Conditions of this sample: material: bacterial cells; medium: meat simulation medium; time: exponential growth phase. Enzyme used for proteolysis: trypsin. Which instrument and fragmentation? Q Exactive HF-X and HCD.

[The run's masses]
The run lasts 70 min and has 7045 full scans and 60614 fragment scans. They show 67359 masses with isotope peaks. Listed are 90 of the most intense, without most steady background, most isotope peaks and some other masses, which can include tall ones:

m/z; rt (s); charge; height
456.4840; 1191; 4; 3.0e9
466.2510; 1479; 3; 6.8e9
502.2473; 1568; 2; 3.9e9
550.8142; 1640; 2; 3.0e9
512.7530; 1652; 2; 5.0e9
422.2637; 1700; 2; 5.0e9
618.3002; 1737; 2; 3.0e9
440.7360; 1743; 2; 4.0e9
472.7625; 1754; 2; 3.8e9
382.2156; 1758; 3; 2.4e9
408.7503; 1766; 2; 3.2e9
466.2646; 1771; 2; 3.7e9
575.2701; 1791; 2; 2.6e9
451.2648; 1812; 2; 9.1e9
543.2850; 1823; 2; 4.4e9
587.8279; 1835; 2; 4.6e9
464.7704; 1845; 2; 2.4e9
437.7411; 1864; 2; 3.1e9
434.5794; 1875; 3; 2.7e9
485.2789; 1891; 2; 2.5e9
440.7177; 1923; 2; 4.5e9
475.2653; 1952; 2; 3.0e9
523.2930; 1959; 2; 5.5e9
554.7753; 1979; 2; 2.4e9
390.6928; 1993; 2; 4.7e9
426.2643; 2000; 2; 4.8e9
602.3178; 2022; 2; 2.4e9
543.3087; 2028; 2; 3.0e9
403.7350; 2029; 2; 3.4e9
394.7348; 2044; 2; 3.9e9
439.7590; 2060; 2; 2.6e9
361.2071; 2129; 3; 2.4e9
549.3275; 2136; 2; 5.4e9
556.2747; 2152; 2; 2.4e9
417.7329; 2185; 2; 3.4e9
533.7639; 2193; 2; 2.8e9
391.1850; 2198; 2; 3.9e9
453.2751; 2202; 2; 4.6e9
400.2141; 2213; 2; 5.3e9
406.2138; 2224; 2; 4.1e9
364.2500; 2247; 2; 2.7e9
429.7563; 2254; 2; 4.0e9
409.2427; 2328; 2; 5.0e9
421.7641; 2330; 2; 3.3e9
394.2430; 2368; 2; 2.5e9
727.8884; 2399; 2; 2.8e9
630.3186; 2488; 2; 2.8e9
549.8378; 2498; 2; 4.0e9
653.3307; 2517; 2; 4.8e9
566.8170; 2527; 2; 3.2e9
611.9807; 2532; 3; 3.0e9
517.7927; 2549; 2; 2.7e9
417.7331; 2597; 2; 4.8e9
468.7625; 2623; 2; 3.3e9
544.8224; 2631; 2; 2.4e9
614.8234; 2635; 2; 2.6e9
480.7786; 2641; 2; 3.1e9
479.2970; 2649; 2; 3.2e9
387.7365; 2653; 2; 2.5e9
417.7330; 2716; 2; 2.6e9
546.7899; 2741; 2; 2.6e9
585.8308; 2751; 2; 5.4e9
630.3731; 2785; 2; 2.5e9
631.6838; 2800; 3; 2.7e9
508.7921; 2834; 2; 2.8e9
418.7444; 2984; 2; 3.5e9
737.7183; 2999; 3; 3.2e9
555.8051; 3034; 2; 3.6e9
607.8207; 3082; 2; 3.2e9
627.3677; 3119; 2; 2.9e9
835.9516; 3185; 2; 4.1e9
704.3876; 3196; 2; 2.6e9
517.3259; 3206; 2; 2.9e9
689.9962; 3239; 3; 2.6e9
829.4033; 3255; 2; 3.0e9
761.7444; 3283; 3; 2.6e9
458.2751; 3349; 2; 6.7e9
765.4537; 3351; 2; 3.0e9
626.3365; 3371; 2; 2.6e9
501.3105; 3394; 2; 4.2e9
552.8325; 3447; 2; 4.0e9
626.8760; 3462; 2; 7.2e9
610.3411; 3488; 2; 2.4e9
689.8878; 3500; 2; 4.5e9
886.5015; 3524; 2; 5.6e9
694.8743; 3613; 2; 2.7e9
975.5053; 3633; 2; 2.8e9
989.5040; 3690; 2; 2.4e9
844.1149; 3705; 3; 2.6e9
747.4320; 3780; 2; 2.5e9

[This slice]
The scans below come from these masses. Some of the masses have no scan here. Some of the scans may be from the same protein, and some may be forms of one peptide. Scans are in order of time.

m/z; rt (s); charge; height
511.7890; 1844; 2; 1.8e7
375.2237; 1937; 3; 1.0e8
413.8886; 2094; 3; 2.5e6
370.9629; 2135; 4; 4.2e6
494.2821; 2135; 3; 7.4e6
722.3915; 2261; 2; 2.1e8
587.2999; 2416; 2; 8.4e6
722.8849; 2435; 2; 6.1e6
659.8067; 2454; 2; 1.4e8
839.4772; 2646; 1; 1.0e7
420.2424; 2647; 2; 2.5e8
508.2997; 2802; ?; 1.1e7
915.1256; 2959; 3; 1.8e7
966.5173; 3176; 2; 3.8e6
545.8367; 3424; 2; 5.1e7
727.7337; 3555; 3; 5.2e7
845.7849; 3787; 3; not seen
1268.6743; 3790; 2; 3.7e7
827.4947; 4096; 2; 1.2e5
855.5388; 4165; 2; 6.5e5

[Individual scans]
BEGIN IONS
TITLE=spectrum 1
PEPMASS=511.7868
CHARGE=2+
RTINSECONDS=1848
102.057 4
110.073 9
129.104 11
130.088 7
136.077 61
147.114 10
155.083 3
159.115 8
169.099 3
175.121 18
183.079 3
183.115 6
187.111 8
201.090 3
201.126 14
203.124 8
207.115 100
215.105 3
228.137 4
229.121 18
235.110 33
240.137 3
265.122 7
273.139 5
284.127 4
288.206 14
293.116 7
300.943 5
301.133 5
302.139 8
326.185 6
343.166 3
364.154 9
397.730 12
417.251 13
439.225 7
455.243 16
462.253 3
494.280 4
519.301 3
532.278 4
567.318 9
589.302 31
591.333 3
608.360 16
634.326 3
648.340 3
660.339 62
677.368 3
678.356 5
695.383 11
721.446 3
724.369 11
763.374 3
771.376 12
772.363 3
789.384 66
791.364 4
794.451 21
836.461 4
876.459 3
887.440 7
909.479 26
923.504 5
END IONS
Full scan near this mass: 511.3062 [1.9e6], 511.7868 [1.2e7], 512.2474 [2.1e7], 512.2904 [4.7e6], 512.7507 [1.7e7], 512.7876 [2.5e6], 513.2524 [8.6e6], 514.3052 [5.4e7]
Peak identities: 147.11 y1, 439.23 y3, 567.32 y4, 695.38 y5, 794.45 y6, 397.73 y6++, 909.48 y7, 455.24 y7++, 229.12 b2, 876.46 b7, 129.10 y1-H2O, 130.09 y1-NH3, 677.37 y5-H2O, 678.36 y5-NH3, 201.13 a2, 343.17 internal DVQ, 519.30 internal VQKY, 102.06 Imm-E, 136.08 Imm-Y
Sequences that fit: {"IDVQKYEK": "high, 99%"}
Protein: Chemotaxis protein (C122C_1396, A0A9Q3SXC0)
Looks chimeric with: AYEAGDEIR, 2+, precursor 512.25. Ions: 175.12 y1, 235.11 b2, 288.21 y2, 364.15 b3, 417.25 y3, 532.28 y4, 589.30 y5, 660.34 y6, 789.38 y7

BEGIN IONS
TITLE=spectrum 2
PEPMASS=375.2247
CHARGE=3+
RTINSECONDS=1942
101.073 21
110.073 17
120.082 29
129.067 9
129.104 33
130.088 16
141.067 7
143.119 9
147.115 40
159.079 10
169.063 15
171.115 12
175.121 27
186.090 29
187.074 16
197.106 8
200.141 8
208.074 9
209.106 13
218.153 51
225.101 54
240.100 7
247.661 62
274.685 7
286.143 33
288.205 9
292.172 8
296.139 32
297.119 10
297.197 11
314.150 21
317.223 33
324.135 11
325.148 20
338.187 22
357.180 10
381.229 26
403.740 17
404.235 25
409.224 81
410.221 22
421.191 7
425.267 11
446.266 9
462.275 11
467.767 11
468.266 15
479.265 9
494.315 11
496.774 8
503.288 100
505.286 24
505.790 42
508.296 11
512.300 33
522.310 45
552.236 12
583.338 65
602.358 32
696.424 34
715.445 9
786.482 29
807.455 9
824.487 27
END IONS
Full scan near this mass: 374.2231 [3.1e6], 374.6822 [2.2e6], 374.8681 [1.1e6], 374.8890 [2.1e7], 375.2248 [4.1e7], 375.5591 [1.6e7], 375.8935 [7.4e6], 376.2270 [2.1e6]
Peak identities: 147.12 y1, 218.15 y2, 317.22 y3, 446.27 y4, 503.29 y5, 602.36 y6, 715.45 y7, 786.48 y8, 462.28 y9++, 505.79 y10++, 338.19 b3, 409.22 b4, 522.31 b5, 129.10 y1-H2O, 130.09 y1-NH3, 200.14 y2-H2O, 381.23 a4, 494.32 a5, 286.14 internal VGE, 296.14 internal SHA, 357.18 internal GEVA, 110.07 Imm-H
Sequences that fit: {"ISHAIVGEVAK": "high, 99%"}
Protein: tRNA (Adenine(22)-N(1))-methyltransferase TrmK (C122C_1197, A0A9Q3SX65)
Looks chimeric with: IGQQIASHIR, 3+, precursor 374.89. Ions: 171.12 b2, 175.12 y1, 288.21 y2, 425.27 y3, 512.30 y4, 583.34 y5, 696.42 y6, 824.49 y7

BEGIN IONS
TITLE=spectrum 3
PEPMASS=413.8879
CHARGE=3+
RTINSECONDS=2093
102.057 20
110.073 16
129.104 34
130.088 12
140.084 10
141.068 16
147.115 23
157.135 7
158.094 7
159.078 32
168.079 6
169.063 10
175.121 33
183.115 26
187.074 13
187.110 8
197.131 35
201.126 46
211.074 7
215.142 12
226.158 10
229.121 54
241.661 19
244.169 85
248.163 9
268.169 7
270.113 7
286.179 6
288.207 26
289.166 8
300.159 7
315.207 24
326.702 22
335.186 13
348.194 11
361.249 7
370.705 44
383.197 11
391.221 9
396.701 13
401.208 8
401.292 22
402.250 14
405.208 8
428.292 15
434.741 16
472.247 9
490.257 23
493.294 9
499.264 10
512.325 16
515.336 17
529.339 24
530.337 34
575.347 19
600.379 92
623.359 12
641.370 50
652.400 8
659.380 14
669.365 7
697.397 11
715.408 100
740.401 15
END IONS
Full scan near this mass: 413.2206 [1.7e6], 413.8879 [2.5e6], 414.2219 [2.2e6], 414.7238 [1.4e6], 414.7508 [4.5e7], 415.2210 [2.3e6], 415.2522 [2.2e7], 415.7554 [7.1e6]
Peak identities: 175.12 y1, 289.17 y2, 402.25 y3, 515.34 y4, 652.40 y5, 326.70 y5++, 391.22 y6++, 434.74 y7++, 499.26 y8++, 158.09 y1-NH3, 490.26 y8-H2O++, 102.06 a1, 215.14 a2, 110.07 Imm-H
Sequences that fit: {"ELESEHLINR": "high, 99%"}
Protein: Transcriptional regulator, HxlR family (C122C_0953, A0A9Q3SZ81)
Looks chimeric with: LDATLAPK, 2+, precursor 414.75. Ions: 147.12 y1, 229.12 b2, 244.17 y2, 300.16 b3, 315.21 y3, 401.21 b4, 428.29 y4, 529.34 y5, 600.38 y6, 715.41 y7

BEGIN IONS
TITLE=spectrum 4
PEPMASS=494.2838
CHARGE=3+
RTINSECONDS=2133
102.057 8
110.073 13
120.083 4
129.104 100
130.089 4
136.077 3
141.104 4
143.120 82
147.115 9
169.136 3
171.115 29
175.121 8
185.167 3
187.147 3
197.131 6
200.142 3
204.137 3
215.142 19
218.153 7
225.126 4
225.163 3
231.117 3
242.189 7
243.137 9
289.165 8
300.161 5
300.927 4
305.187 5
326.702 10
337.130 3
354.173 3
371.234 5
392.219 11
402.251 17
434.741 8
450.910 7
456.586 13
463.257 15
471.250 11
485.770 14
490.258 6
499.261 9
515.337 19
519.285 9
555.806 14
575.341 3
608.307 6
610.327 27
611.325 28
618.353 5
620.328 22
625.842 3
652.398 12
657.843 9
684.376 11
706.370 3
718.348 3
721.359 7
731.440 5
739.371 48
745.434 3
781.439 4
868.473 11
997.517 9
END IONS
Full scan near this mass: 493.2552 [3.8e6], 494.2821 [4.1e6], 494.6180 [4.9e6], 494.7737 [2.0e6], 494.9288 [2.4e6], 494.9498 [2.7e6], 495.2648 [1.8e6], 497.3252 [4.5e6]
Against scan 3, this peptide measures about 241.19 Da heavier. Shared peaks include that scan's y1, y2, y3, y4, y5, y5++, y7++ and y8++.
Peak identities: 175.12 y1, 289.17 y2, 402.25 y3, 515.34 y4, 652.40 y5, 326.70 y5++, 781.44 y6, 868.47 y7, 434.74 y7++, 997.52 y8, 499.26 y8++, 555.81 y9++, 620.33 y10++, 684.38 y11++, 456.59 y11+++, 242.19 b2, 371.23 b3, 490.26 y8-H2O++, 611.33 y10-H2O++, 225.16 b2-NH3, 102.06 Imm-E, 110.07 Imm-H
Sequences that fit: {"LKELESEHLINR": "high, 99%"}
Protein: Transcriptional regulator, HxlR family (C122C_0953, A0A9Q3SZ81)

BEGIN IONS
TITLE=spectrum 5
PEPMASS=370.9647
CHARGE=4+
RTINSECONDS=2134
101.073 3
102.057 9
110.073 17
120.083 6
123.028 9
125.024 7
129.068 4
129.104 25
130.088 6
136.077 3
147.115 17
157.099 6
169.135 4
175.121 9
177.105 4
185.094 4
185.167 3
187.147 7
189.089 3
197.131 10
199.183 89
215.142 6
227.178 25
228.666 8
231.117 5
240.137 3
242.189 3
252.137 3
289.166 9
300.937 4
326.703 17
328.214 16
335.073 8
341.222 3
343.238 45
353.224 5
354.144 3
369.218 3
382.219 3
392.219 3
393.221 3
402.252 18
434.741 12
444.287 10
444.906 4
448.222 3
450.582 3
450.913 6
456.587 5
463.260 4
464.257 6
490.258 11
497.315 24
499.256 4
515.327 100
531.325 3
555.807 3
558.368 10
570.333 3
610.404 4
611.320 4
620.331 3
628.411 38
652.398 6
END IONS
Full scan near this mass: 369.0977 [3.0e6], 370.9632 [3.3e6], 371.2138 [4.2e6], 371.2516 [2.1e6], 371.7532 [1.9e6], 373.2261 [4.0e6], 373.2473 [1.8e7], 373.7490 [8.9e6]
Same neutral mass as scan 4, at another charge and at about the same time. Shared peaks include that scan's y2, y3, y5, y5++, y7++, y9++, y10++ and y11+++.
Peak identities: 175.12 y1, 289.17 y2, 402.25 y3, 652.40 y5, 326.70 y5++, 434.74 y7++, 555.81 y9++, 620.33 y10++, 456.59 y11+++, 242.19 b2, 382.22 y6-H2O++, 490.26 y8-H2O++, 611.32 y10-H2O++, 353.22 b3-H2O, 343.24 a3, 341.22 internal LIN, 354.14 internal SEH, 102.06 Imm-E, 110.07 Imm-H
Sequences that fit: {"LKELESEHLINR": "high, 99%"}
Protein: Transcriptional regulator, HxlR family (C122C_0953, A0A9Q3SZ81)

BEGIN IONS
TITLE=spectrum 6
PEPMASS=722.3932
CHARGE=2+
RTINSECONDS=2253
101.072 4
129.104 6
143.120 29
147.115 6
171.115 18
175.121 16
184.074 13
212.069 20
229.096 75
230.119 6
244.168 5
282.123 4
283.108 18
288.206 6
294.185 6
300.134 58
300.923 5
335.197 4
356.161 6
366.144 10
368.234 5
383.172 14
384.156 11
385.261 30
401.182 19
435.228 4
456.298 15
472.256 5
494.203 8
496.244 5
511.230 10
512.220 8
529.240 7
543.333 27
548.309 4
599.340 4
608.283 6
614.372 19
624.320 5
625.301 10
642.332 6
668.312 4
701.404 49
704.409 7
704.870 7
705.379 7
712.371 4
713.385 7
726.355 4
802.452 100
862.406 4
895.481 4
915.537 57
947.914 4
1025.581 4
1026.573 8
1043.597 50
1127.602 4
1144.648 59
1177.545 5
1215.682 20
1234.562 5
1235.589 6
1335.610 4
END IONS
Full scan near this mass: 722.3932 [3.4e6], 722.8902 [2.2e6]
Peak identities: 175.12 y1, 288.21 y2, 385.26 y3, 456.30 y4, 543.33 y5, 614.37 y6, 701.40 y7, 802.45 y8, 915.54 y9, 1043.60 y10, 1144.65 y11, 1215.68 y12, 229.10 b2, 300.13 b3, 401.18 b4, 529.24 b5, 642.33 b6, 368.23 y3-NH3, 1025.58 y10-H2O, 1026.57 y10-NH3, 599.34 y12-H2O++, 212.07 b2-NH3, 282.12 b3-H2O, 283.11 b3-NH3, 383.17 b4-H2O, 384.16 b4-NH3, 511.23 b5-H2O, 512.22 b5-NH3, 624.32 b6-H2O, 625.30 b6-NH3, 726.36 b7-NH3, 713.39 parent-H2O++, 101.07 Imm-Q
Sequences that fit: {"NNATQLTSASAPIR": "high, 99%"}
Protein: Chemotaxis protein (C122C_1396, A0A9Q3SXC0)

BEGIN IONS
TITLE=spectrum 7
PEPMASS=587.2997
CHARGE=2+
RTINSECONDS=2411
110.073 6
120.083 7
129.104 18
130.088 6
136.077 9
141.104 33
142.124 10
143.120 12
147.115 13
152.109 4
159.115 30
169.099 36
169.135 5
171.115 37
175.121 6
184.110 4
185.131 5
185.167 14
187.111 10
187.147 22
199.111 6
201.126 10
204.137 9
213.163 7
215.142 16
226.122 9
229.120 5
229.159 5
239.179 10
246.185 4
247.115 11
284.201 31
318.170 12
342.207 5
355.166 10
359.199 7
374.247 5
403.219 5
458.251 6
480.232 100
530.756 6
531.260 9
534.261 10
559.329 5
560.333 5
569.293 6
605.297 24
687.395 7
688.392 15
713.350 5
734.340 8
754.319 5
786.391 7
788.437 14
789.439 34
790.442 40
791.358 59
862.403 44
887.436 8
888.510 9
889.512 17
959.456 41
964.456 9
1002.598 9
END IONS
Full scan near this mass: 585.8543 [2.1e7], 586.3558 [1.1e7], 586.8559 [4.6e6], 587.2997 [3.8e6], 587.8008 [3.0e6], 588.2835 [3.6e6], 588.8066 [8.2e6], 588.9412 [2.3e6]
Peak identities: 247.12 y2, 403.22 y3, 534.26 y4, 605.30 y5, 734.34 y6, 791.36 y7, 862.40 y8, 959.46 y9, 480.23 y9++, 530.76 y10++, 215.14 b2, 187.15 a2, 284.20 a3, 141.10 internal PA-CO, 169.10 internal PA, 171.12 internal TP-CO, 199.11 internal TP, 226.12 internal PAG, 355.17 internal PAGE
Sequences that fit: {"LTPAGEAMRPM": "high, 99%"}
Protein: Transcriptional regulator, HxlR family (C122C_0953, A0A9Q3SZ81)

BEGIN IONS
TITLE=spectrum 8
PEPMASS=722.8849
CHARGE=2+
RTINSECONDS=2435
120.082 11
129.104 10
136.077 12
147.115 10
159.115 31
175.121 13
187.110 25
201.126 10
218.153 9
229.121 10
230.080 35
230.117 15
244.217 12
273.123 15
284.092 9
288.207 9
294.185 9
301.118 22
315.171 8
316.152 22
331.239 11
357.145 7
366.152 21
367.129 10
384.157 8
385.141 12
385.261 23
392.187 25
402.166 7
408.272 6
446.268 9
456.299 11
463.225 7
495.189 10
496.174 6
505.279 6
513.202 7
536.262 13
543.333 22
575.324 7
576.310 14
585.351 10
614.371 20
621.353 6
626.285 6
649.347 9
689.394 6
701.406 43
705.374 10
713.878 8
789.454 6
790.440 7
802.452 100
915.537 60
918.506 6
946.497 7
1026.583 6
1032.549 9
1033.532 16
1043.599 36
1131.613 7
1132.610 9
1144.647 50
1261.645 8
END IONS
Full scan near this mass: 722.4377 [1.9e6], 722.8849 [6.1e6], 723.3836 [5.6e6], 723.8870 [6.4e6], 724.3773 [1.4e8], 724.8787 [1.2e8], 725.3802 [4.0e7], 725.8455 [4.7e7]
Compared with scan 6, this peptide measures about 0.98 Da heavier. Shared peaks include that scan's y4, y5, y6, y7, y8, y9, y10 and y11. Shifted by that mass: that scan's b2 to 230.08, b3 to 301.12, b4 to 402.17.
Peak identities: 175.12 y1, 288.21 y2, 385.26 y3, 456.30 y4, 543.33 y5, 614.37 y6, 701.41 y7, 802.45 y8, 915.54 y9, 1043.60 y10, 1144.65 y11, 230.08 b2, 301.12 b3, 402.17 b4, 284.09 b3-NH3, 384.16 b4-H2O, 385.14 b4-NH3, 513.20 b5-NH3, 626.29 b6-NH3, 273.12 a3, 713.88 parent-H2O++, 230.12 internal TQ
Sequences that fit: {"NN[Deamidated]ATQLTSASAPIR": "fairly high, 90%", "N[Deamidated]NATQLTSASAPIR": "very low, 5%"}
Too few site-determining ions to place the modification firmly.
Protein: Chemotaxis protein (C122C_1396, A0A9Q3SXC0)

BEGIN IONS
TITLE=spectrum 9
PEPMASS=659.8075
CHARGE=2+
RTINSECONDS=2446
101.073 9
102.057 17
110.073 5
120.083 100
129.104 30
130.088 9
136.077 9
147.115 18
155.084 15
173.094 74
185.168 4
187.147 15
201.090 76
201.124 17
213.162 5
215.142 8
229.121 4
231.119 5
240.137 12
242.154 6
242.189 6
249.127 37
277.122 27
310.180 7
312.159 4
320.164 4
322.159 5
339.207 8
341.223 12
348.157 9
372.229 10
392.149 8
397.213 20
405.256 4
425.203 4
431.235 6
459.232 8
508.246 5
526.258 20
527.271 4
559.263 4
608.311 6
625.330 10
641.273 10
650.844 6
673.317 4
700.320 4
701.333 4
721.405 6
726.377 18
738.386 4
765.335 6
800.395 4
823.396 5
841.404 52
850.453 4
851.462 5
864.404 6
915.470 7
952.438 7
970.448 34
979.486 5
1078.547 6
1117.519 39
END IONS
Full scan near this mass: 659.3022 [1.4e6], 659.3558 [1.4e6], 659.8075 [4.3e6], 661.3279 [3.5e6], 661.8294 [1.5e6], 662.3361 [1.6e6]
Peak identities: 147.12 y1, 310.18 y2, 397.21 y3, 526.26 y4, 625.33 y5, 726.38 y6, 841.40 y7, 970.45 y8, 1117.52 y9, 559.26 y9++, 201.09 b2, 348.16 b3, 129.10 y1-H2O, 130.09 y1-NH3, 508.25 y4-H2O, 823.40 y7-H2O, 952.44 y8-H2O, 173.09 a2, 320.16 a3, 229.12 internal VE, 249.13 internal EF-CO, 277.12 internal EF, 392.15 internal FED, 102.06 Imm-E, 120.08 Imm-F, 136.08 Imm-Y
Sequences that fit: {"AEFEDTVESYK at M+1": "high, 99%"}
Protein: Chemotaxis protein (C122C_1396, A0A9Q3SXC0)

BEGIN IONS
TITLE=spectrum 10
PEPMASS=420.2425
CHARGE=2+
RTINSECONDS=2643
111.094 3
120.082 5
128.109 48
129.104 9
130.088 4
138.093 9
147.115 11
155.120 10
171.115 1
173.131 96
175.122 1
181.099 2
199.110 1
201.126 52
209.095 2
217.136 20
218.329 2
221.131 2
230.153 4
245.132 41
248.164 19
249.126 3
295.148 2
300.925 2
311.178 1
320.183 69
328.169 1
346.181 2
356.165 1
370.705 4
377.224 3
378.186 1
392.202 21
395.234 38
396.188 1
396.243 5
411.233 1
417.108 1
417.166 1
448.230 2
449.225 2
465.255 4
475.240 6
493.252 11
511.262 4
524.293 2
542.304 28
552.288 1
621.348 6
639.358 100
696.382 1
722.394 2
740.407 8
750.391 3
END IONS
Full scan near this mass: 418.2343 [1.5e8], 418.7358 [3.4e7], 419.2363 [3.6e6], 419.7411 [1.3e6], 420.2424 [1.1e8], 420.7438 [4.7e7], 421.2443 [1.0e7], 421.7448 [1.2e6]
Peak identities: 147.12 y1, 248.16 y2, 395.23 y3, 542.30 y4, 639.36 y5, 320.18 y5++, 740.41 y6, 370.71 y6++, 201.13 b2, 129.10 y1-H2O, 130.09 y1-NH3, 230.15 y2-H2O, 377.22 y3-H2O, 524.29 y4-H2O, 621.35 y5-H2O, 311.18 y5-H2O++, 722.39 y6-H2O, 173.13 a2, 411.23 parent-H2O++, 171.12 internal TP-CO, 181.10 internal TP-H2O, 199.11 internal TP, 217.14 internal PF-CO, 221.13 internal FT-CO, 245.13 internal PF, 249.13 internal FT, 295.15 internal FF, 328.17 internal TPF-H2O, 346.18 internal TPF, 392.20 internal PFF, 493.25 internal TPFF, 120.08 Imm-F
Sequences that fit: {"VTPFFTK": "high, 99%"}
Protein: Chemotaxis protein (C122C_1396, A0A9Q3SXC0)

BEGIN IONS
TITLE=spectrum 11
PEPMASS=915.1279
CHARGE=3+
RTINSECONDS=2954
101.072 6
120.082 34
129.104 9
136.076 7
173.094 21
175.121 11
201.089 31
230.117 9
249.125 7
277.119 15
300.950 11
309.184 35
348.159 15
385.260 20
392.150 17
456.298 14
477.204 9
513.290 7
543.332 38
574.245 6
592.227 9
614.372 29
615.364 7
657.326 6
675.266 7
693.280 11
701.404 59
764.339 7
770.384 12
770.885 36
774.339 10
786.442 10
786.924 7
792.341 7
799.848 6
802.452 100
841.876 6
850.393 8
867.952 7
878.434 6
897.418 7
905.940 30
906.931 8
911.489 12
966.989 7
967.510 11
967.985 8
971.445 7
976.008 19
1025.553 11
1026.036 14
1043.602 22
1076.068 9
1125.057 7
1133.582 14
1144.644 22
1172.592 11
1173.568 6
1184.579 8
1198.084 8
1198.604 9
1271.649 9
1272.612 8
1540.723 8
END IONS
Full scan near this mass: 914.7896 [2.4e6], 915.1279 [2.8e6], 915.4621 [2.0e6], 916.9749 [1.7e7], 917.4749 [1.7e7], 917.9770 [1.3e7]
Peak identities: 175.12 y1, 385.26 y3, 456.30 y4, 543.33 y5, 614.37 y6, 701.40 y7, 802.45 y8, 1043.60 y10, 1144.64 y11, 786.44 y15++, 911.49 y17++, 976.01 y18++, 1025.55 y19++, 1076.07 y20++, 1133.58 y21++, 1271.65 y23++, 201.09 b2, 348.16 b3, 477.20 b4, 592.23 b5, 693.28 b6, 792.34 b7, 764.34 b13++, 799.85 b14++, 850.39 b15++, 513.29 y10-H2O++, 966.99 y18-H2O++, 967.51 y18-NH3++, 1125.06 y21-NH3++, 675.27 b6-H2O, 774.34 b7-H2O, 841.88 b15-NH3++, 173.09 a2, 230.12 internal TQ, 249.13 internal EF-CO, 277.12 internal EF, 392.15 internal FED, 101.07 Imm-Q, 120.08 Imm-F, 136.08 Imm-Y
Sequences that fit: {"AEFEDTVESYKNNATQLTSASAPIR at M+1": "high, 99%"}
Protein: Chemotaxis protein (C122C_1396, A0A9Q3SXC0)

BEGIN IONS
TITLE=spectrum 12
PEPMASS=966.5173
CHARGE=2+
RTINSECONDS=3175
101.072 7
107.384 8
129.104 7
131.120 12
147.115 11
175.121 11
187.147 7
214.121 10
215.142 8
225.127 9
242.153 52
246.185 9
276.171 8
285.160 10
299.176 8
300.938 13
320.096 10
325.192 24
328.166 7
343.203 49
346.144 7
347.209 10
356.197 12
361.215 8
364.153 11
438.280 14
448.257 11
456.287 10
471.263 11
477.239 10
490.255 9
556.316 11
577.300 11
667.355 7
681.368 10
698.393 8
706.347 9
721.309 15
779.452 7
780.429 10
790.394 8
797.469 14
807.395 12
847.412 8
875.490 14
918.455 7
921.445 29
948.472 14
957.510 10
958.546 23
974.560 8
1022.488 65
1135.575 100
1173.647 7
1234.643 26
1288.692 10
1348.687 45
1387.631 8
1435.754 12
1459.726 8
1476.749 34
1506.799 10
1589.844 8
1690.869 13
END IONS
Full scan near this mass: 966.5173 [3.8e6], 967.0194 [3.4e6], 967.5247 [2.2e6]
Peak identities: 175.12 y1, 276.17 y2, 347.21 y3, 448.26 y4, 577.30 y5, 706.35 y6, 807.40 y7, 921.45 y8, 1022.49 y9, 1135.58 y10, 1234.64 y11, 1348.69 y12, 1476.75 y13, 1589.84 y14, 1690.87 y15, 242.15 b2, 343.20 b3, 456.29 b4, 698.39 b6, 797.47 b7, 1459.73 y13-NH3, 225.13 b2-NH3, 325.19 b3-H2O, 438.28 b4-H2O, 681.37 b6-NH3, 779.45 b7-H2O, 780.43 b7-NH3, 957.51 parent-H2O++, 187.15 internal TL-CO, 214.12 internal NV, 215.14 internal TL, 356.20 internal LQN, 471.26 internal QTLQ, 101.07 Imm-Q
Sequences that fit: {"IQTLQNVLTNTEETATR": "high, 99%"}
Protein: Chemotaxis protein (C122C_1396, A0A9Q3SXC0)

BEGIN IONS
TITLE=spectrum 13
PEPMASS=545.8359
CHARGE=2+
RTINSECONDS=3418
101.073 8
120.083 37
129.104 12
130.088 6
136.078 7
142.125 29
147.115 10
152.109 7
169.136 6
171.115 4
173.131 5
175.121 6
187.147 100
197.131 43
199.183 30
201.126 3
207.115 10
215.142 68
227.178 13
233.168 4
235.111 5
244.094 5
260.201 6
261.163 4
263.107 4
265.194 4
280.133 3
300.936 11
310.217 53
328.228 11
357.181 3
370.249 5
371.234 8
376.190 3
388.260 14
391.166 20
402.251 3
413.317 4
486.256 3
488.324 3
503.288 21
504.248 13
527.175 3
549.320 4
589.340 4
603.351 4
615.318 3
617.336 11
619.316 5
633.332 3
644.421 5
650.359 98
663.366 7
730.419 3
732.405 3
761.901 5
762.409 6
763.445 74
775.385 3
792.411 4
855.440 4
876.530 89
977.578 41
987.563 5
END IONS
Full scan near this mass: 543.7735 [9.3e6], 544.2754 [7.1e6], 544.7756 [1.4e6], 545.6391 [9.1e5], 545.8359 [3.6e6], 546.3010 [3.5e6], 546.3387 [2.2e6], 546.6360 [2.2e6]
Peak identities: 147.12 y1, 260.20 y2, 388.26 y3, 503.29 y4, 650.36 y5, 763.45 y6, 876.53 y7, 977.58 y8, 215.14 b2, 328.23 b3, 129.10 y1-H2O, 130.09 y1-NH3, 370.25 y3-H2O, 371.23 y3-NH3, 633.33 y5-NH3, 197.13 b2-H2O, 310.22 b3-H2O, 187.15 a2, 199.18 internal LI-CO, 227.18 internal LI, 233.17 internal IF-CO, 244.09 internal DQ, 261.16 internal IF, 357.18 internal DQL, 376.19 internal IFD, 391.17 internal FDQ, 504.25 internal IFDQ, 101.07 Imm-Q, 120.08 Imm-F
Sequences that fit: {"ITLIFDQLK": "high, 99%"}
Protein: tRNA (Adenine(22)-N(1))-methyltransferase TrmK (C122C_1197, A0A9Q3SX65)
Looks chimeric with: FDDKIILENFNLR, 3+, precursor 546.30. Ions: 175.12 y1, 263.11 b2, 402.25 y3, 549.32 y4, 619.32 b5, 663.37 y5, 732.41 b6, 792.41 y6

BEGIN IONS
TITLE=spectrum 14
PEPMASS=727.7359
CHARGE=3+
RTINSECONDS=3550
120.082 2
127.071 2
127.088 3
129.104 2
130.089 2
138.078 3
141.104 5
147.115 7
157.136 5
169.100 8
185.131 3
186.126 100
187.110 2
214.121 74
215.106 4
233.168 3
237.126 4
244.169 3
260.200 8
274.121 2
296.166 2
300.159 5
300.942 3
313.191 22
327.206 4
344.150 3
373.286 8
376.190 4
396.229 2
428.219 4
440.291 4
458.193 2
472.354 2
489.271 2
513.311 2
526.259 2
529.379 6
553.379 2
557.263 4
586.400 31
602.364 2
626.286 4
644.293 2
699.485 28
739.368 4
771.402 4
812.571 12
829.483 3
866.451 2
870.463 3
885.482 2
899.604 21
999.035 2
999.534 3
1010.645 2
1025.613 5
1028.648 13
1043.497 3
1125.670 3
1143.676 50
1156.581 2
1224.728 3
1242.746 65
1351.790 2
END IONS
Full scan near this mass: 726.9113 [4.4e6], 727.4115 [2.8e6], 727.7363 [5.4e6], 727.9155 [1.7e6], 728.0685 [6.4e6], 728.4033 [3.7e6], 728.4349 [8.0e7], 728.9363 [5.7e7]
Peak identities: 147.12 y1, 376.19 y3, 489.27 y4, 602.36 y5, 829.48 y7, 1025.61 y9, 513.31 y9++, 999.04 y18++, 185.13 b2, 300.16 b3, 1043.50 b10, 1156.58 b11, 129.10 y1-H2O, 130.09 y1-NH3, 157.14 a2, 999.53 y18++ isotope
Sequences that fit: {"LADIGSDHAYLPVNLLLNDK": "fairly high, 90%"}
Protein: tRNA (Adenine(22)-N(1))-methyltransferase TrmK (C122C_1197, A0A9Q3SX65)
Looks chimeric with: NVVDESILGGVILK, 2+, precursor 728.43. Ions: 214.12 b2, 260.20 y2, 313.19 b3, 373.29 y3, 428.22 b4, 472.35 y4, 529.38 y5, 557.26 b5, 586.40 y6, 644.29 b6, 699.49 y7, 812.57 y8, 870.46 b8, 899.60 y9, 1028.65 y10, 1143.68 y11, 1242.75 y12

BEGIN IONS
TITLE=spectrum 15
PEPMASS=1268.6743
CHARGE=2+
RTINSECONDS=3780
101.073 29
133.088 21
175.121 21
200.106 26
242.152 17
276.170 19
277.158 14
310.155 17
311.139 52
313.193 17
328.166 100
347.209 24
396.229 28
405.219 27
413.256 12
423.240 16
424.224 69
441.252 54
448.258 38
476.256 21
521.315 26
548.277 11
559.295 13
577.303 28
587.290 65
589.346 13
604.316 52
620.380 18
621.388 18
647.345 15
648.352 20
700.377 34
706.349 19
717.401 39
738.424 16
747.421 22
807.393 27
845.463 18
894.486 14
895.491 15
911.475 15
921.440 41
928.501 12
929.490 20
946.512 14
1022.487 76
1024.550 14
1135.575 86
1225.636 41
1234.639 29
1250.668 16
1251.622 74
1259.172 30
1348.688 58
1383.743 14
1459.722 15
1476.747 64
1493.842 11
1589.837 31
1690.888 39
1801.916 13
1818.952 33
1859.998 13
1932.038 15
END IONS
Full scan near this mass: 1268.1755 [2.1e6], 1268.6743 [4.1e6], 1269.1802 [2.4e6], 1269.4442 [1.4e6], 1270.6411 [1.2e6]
Peak identities: 175.12 y1, 276.17 y2, 347.21 y3, 448.26 y4, 577.30 y5, 706.35 y6, 807.39 y7, 921.44 y8, 1022.49 y9, 1135.58 y10, 1234.64 y11, 1348.69 y12, 1476.75 y13, 1589.84 y14, 1690.89 y15, 1818.95 y16, 1932.04 y17, 200.11 b2, 328.17 b3, 441.25 b4, 604.32 b5, 717.40 b6, 845.46 b7, 946.51 b8, 559.30 y5-H2O, 1459.72 y13-NH3, 1801.92 y16-NH3, 310.16 b3-H2O, 311.14 b3-NH3, 423.24 b4-H2O, 424.22 b4-NH3, 587.29 b5-NH3, 700.38 b6-NH3, 928.50 b8-H2O, 929.49 b8-NH3, 1383.74 b12-NH3, 101.07 a1, 413.26 a4, 1259.17 parent-H2O++, 242.15 internal QI, 277.16 internal IY, 313.19 internal AQI, 405.22 internal QIY, 476.26 internal AQIY
Sequences that fit: {"QAQIYIQTLQNVLTNTEETATR at M+1": "high, 99%"}
Protein: Chemotaxis protein (C122C_1396, A0A9Q3SXC0)

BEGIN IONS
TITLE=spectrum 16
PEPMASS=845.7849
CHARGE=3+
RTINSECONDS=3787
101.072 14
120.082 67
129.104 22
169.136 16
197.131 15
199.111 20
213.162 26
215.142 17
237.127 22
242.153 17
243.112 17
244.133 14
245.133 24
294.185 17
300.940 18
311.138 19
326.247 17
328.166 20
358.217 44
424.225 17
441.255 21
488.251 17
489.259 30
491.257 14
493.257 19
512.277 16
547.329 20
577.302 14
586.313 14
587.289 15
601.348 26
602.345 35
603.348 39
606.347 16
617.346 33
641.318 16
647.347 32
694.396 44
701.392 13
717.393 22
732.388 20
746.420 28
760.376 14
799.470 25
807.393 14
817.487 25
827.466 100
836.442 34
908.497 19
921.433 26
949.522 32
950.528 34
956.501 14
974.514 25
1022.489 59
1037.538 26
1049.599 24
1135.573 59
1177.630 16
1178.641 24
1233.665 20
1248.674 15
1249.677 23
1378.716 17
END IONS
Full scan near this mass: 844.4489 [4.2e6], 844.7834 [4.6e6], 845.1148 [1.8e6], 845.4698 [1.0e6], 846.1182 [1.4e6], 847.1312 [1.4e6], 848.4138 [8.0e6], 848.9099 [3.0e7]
Compared with scan 12, this peptide measures about 603.31 Da heavier. Recurring here: scan 12's y5, y7, y8, y9 and y10.
Peak identities: 577.30 y5, 807.39 y7, 921.43 y8, 1022.49 y9, 1135.57 y10, 328.17 b3, 441.26 b4, 717.39 b6, 311.14 b3-NH3, 424.23 b4-NH3, 586.31 b5-H2O, 587.29 b5-NH3, 101.07 a1
Sequences that fit: {"QAQIYIQTLQNVLTNTEETATR": "fairly high, 90%"}
Protein: Chemotaxis protein (C122C_1396, A0A9Q3SXC0)

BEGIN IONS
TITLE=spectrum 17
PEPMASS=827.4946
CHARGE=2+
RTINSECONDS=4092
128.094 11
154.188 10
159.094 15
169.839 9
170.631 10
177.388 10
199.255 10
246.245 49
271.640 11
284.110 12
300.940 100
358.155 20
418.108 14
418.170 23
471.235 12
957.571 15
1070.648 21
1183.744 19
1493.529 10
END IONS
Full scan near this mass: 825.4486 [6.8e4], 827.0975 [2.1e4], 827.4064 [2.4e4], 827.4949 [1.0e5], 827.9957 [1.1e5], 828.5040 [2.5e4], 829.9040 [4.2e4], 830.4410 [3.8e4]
Peak identities: 957.57 y9, 1070.65 y10, 1183.74 y11, 358.16 b3, 471.24 b4, 284.11 b2-NH3, 159.09 Imm-W
Sequences that fit: {"WNGLIIETLLISGPK": "fairly high, 90%"}
Protein: Transcriptional regulator, HxlR family (C122C_0953, A0A9Q3SZ81)

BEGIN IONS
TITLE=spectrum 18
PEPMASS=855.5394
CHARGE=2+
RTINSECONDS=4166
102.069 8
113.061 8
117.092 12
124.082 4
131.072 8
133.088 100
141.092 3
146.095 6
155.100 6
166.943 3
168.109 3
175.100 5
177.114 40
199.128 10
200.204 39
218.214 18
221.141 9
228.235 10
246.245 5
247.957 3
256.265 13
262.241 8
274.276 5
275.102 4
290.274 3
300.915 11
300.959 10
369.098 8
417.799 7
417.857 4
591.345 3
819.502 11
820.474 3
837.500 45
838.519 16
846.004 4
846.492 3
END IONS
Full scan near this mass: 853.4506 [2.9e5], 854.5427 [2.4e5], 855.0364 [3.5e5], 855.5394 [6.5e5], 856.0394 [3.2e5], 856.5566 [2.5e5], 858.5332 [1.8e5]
Peak identities: nothing assigned
Sequences that fit: none found

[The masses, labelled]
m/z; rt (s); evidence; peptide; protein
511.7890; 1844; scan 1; IDVQKYEK; Chemotaxis protein (A0A9Q3SXC0)
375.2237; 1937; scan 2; ISHAIVGEVAK; tRNA (Adenine(22)-N(1))-methyltransferase TrmK (A0A9Q3SX65)
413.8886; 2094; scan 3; ELESEHLINR; Transcriptional regulator, HxlR family (A0A9Q3SZ81)
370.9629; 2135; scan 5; LKELESEHLINR; Transcriptional regulator, HxlR family (A0A9Q3SZ81)
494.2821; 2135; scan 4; LKELESEHLINR; Transcriptional regulator, HxlR family (A0A9Q3SZ81)
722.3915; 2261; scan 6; NNATQLTSASAPIR; Chemotaxis protein (A0A9Q3SXC0)
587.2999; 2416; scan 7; LTPAGEAMRPM; Transcriptional regulator, HxlR family (A0A9Q3SZ81)
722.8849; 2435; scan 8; NN[Deamidated]ATQLTSASAPIR (site uncertain); Chemotaxis protein (A0A9Q3SXC0)
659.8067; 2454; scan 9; AEFEDTVESYK at M+1; Chemotaxis protein (A0A9Q3SXC0)
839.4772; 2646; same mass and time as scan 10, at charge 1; VTPFFTK; Chemotaxis protein (A0A9Q3SXC0)
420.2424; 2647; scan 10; VTPFFTK; Chemotaxis protein (A0A9Q3SXC0)
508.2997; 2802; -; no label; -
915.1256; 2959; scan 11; AEFEDTVESYKNNATQLTSASAPIR at M+1; Chemotaxis protein (A0A9Q3SXC0)
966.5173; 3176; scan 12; IQTLQNVLTNTEETATR; Chemotaxis protein (A0A9Q3SXC0)
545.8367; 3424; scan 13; ITLIFDQLK; tRNA (Adenine(22)-N(1))-methyltransferase TrmK (A0A9Q3SX65)
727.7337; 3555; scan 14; LADIGSDHAYLPVNLLLNDK; tRNA (Adenine(22)-N(1))-methyltransferase TrmK (A0A9Q3SX65)
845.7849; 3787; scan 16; QAQIYIQTLQNVLTNTEETATR; Chemotaxis protein (A0A9Q3SXC0)
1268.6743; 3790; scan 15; QAQIYIQTLQNVLTNTEETATR at M+1; Chemotaxis protein (A0A9Q3SXC0)
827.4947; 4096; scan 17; WNGLIIETLLISGPK; Transcriptional regulator, HxlR family (A0A9Q3SZ81)
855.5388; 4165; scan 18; no label; -

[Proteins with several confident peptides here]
- Scans 1, 6, 8, 9, 10, 11, 12, 15 and 16: 7 peptides of Chemotaxis protein (C122C_1396, A0A9Q3SXC0). These scans cover residues 8-36, 59-83 and 116-123 of its 147 residues.
- Scans 2, 13 and 14: 3 peptides of tRNA (Adenine(22)-N(1))-methyltransferase TrmK (C122C_1197, A0A9Q3SX65). These scans cover residues 23-53 and 198-206 of its 231 residues.
- Scans 3, 4, 5, 7 and 17: 4 peptides of Transcriptional regulator, HxlR family (C122C_0953, A0A9Q3SZ81). These scans cover residues 27-41, 62-73 and 86-96 of its 122 residues.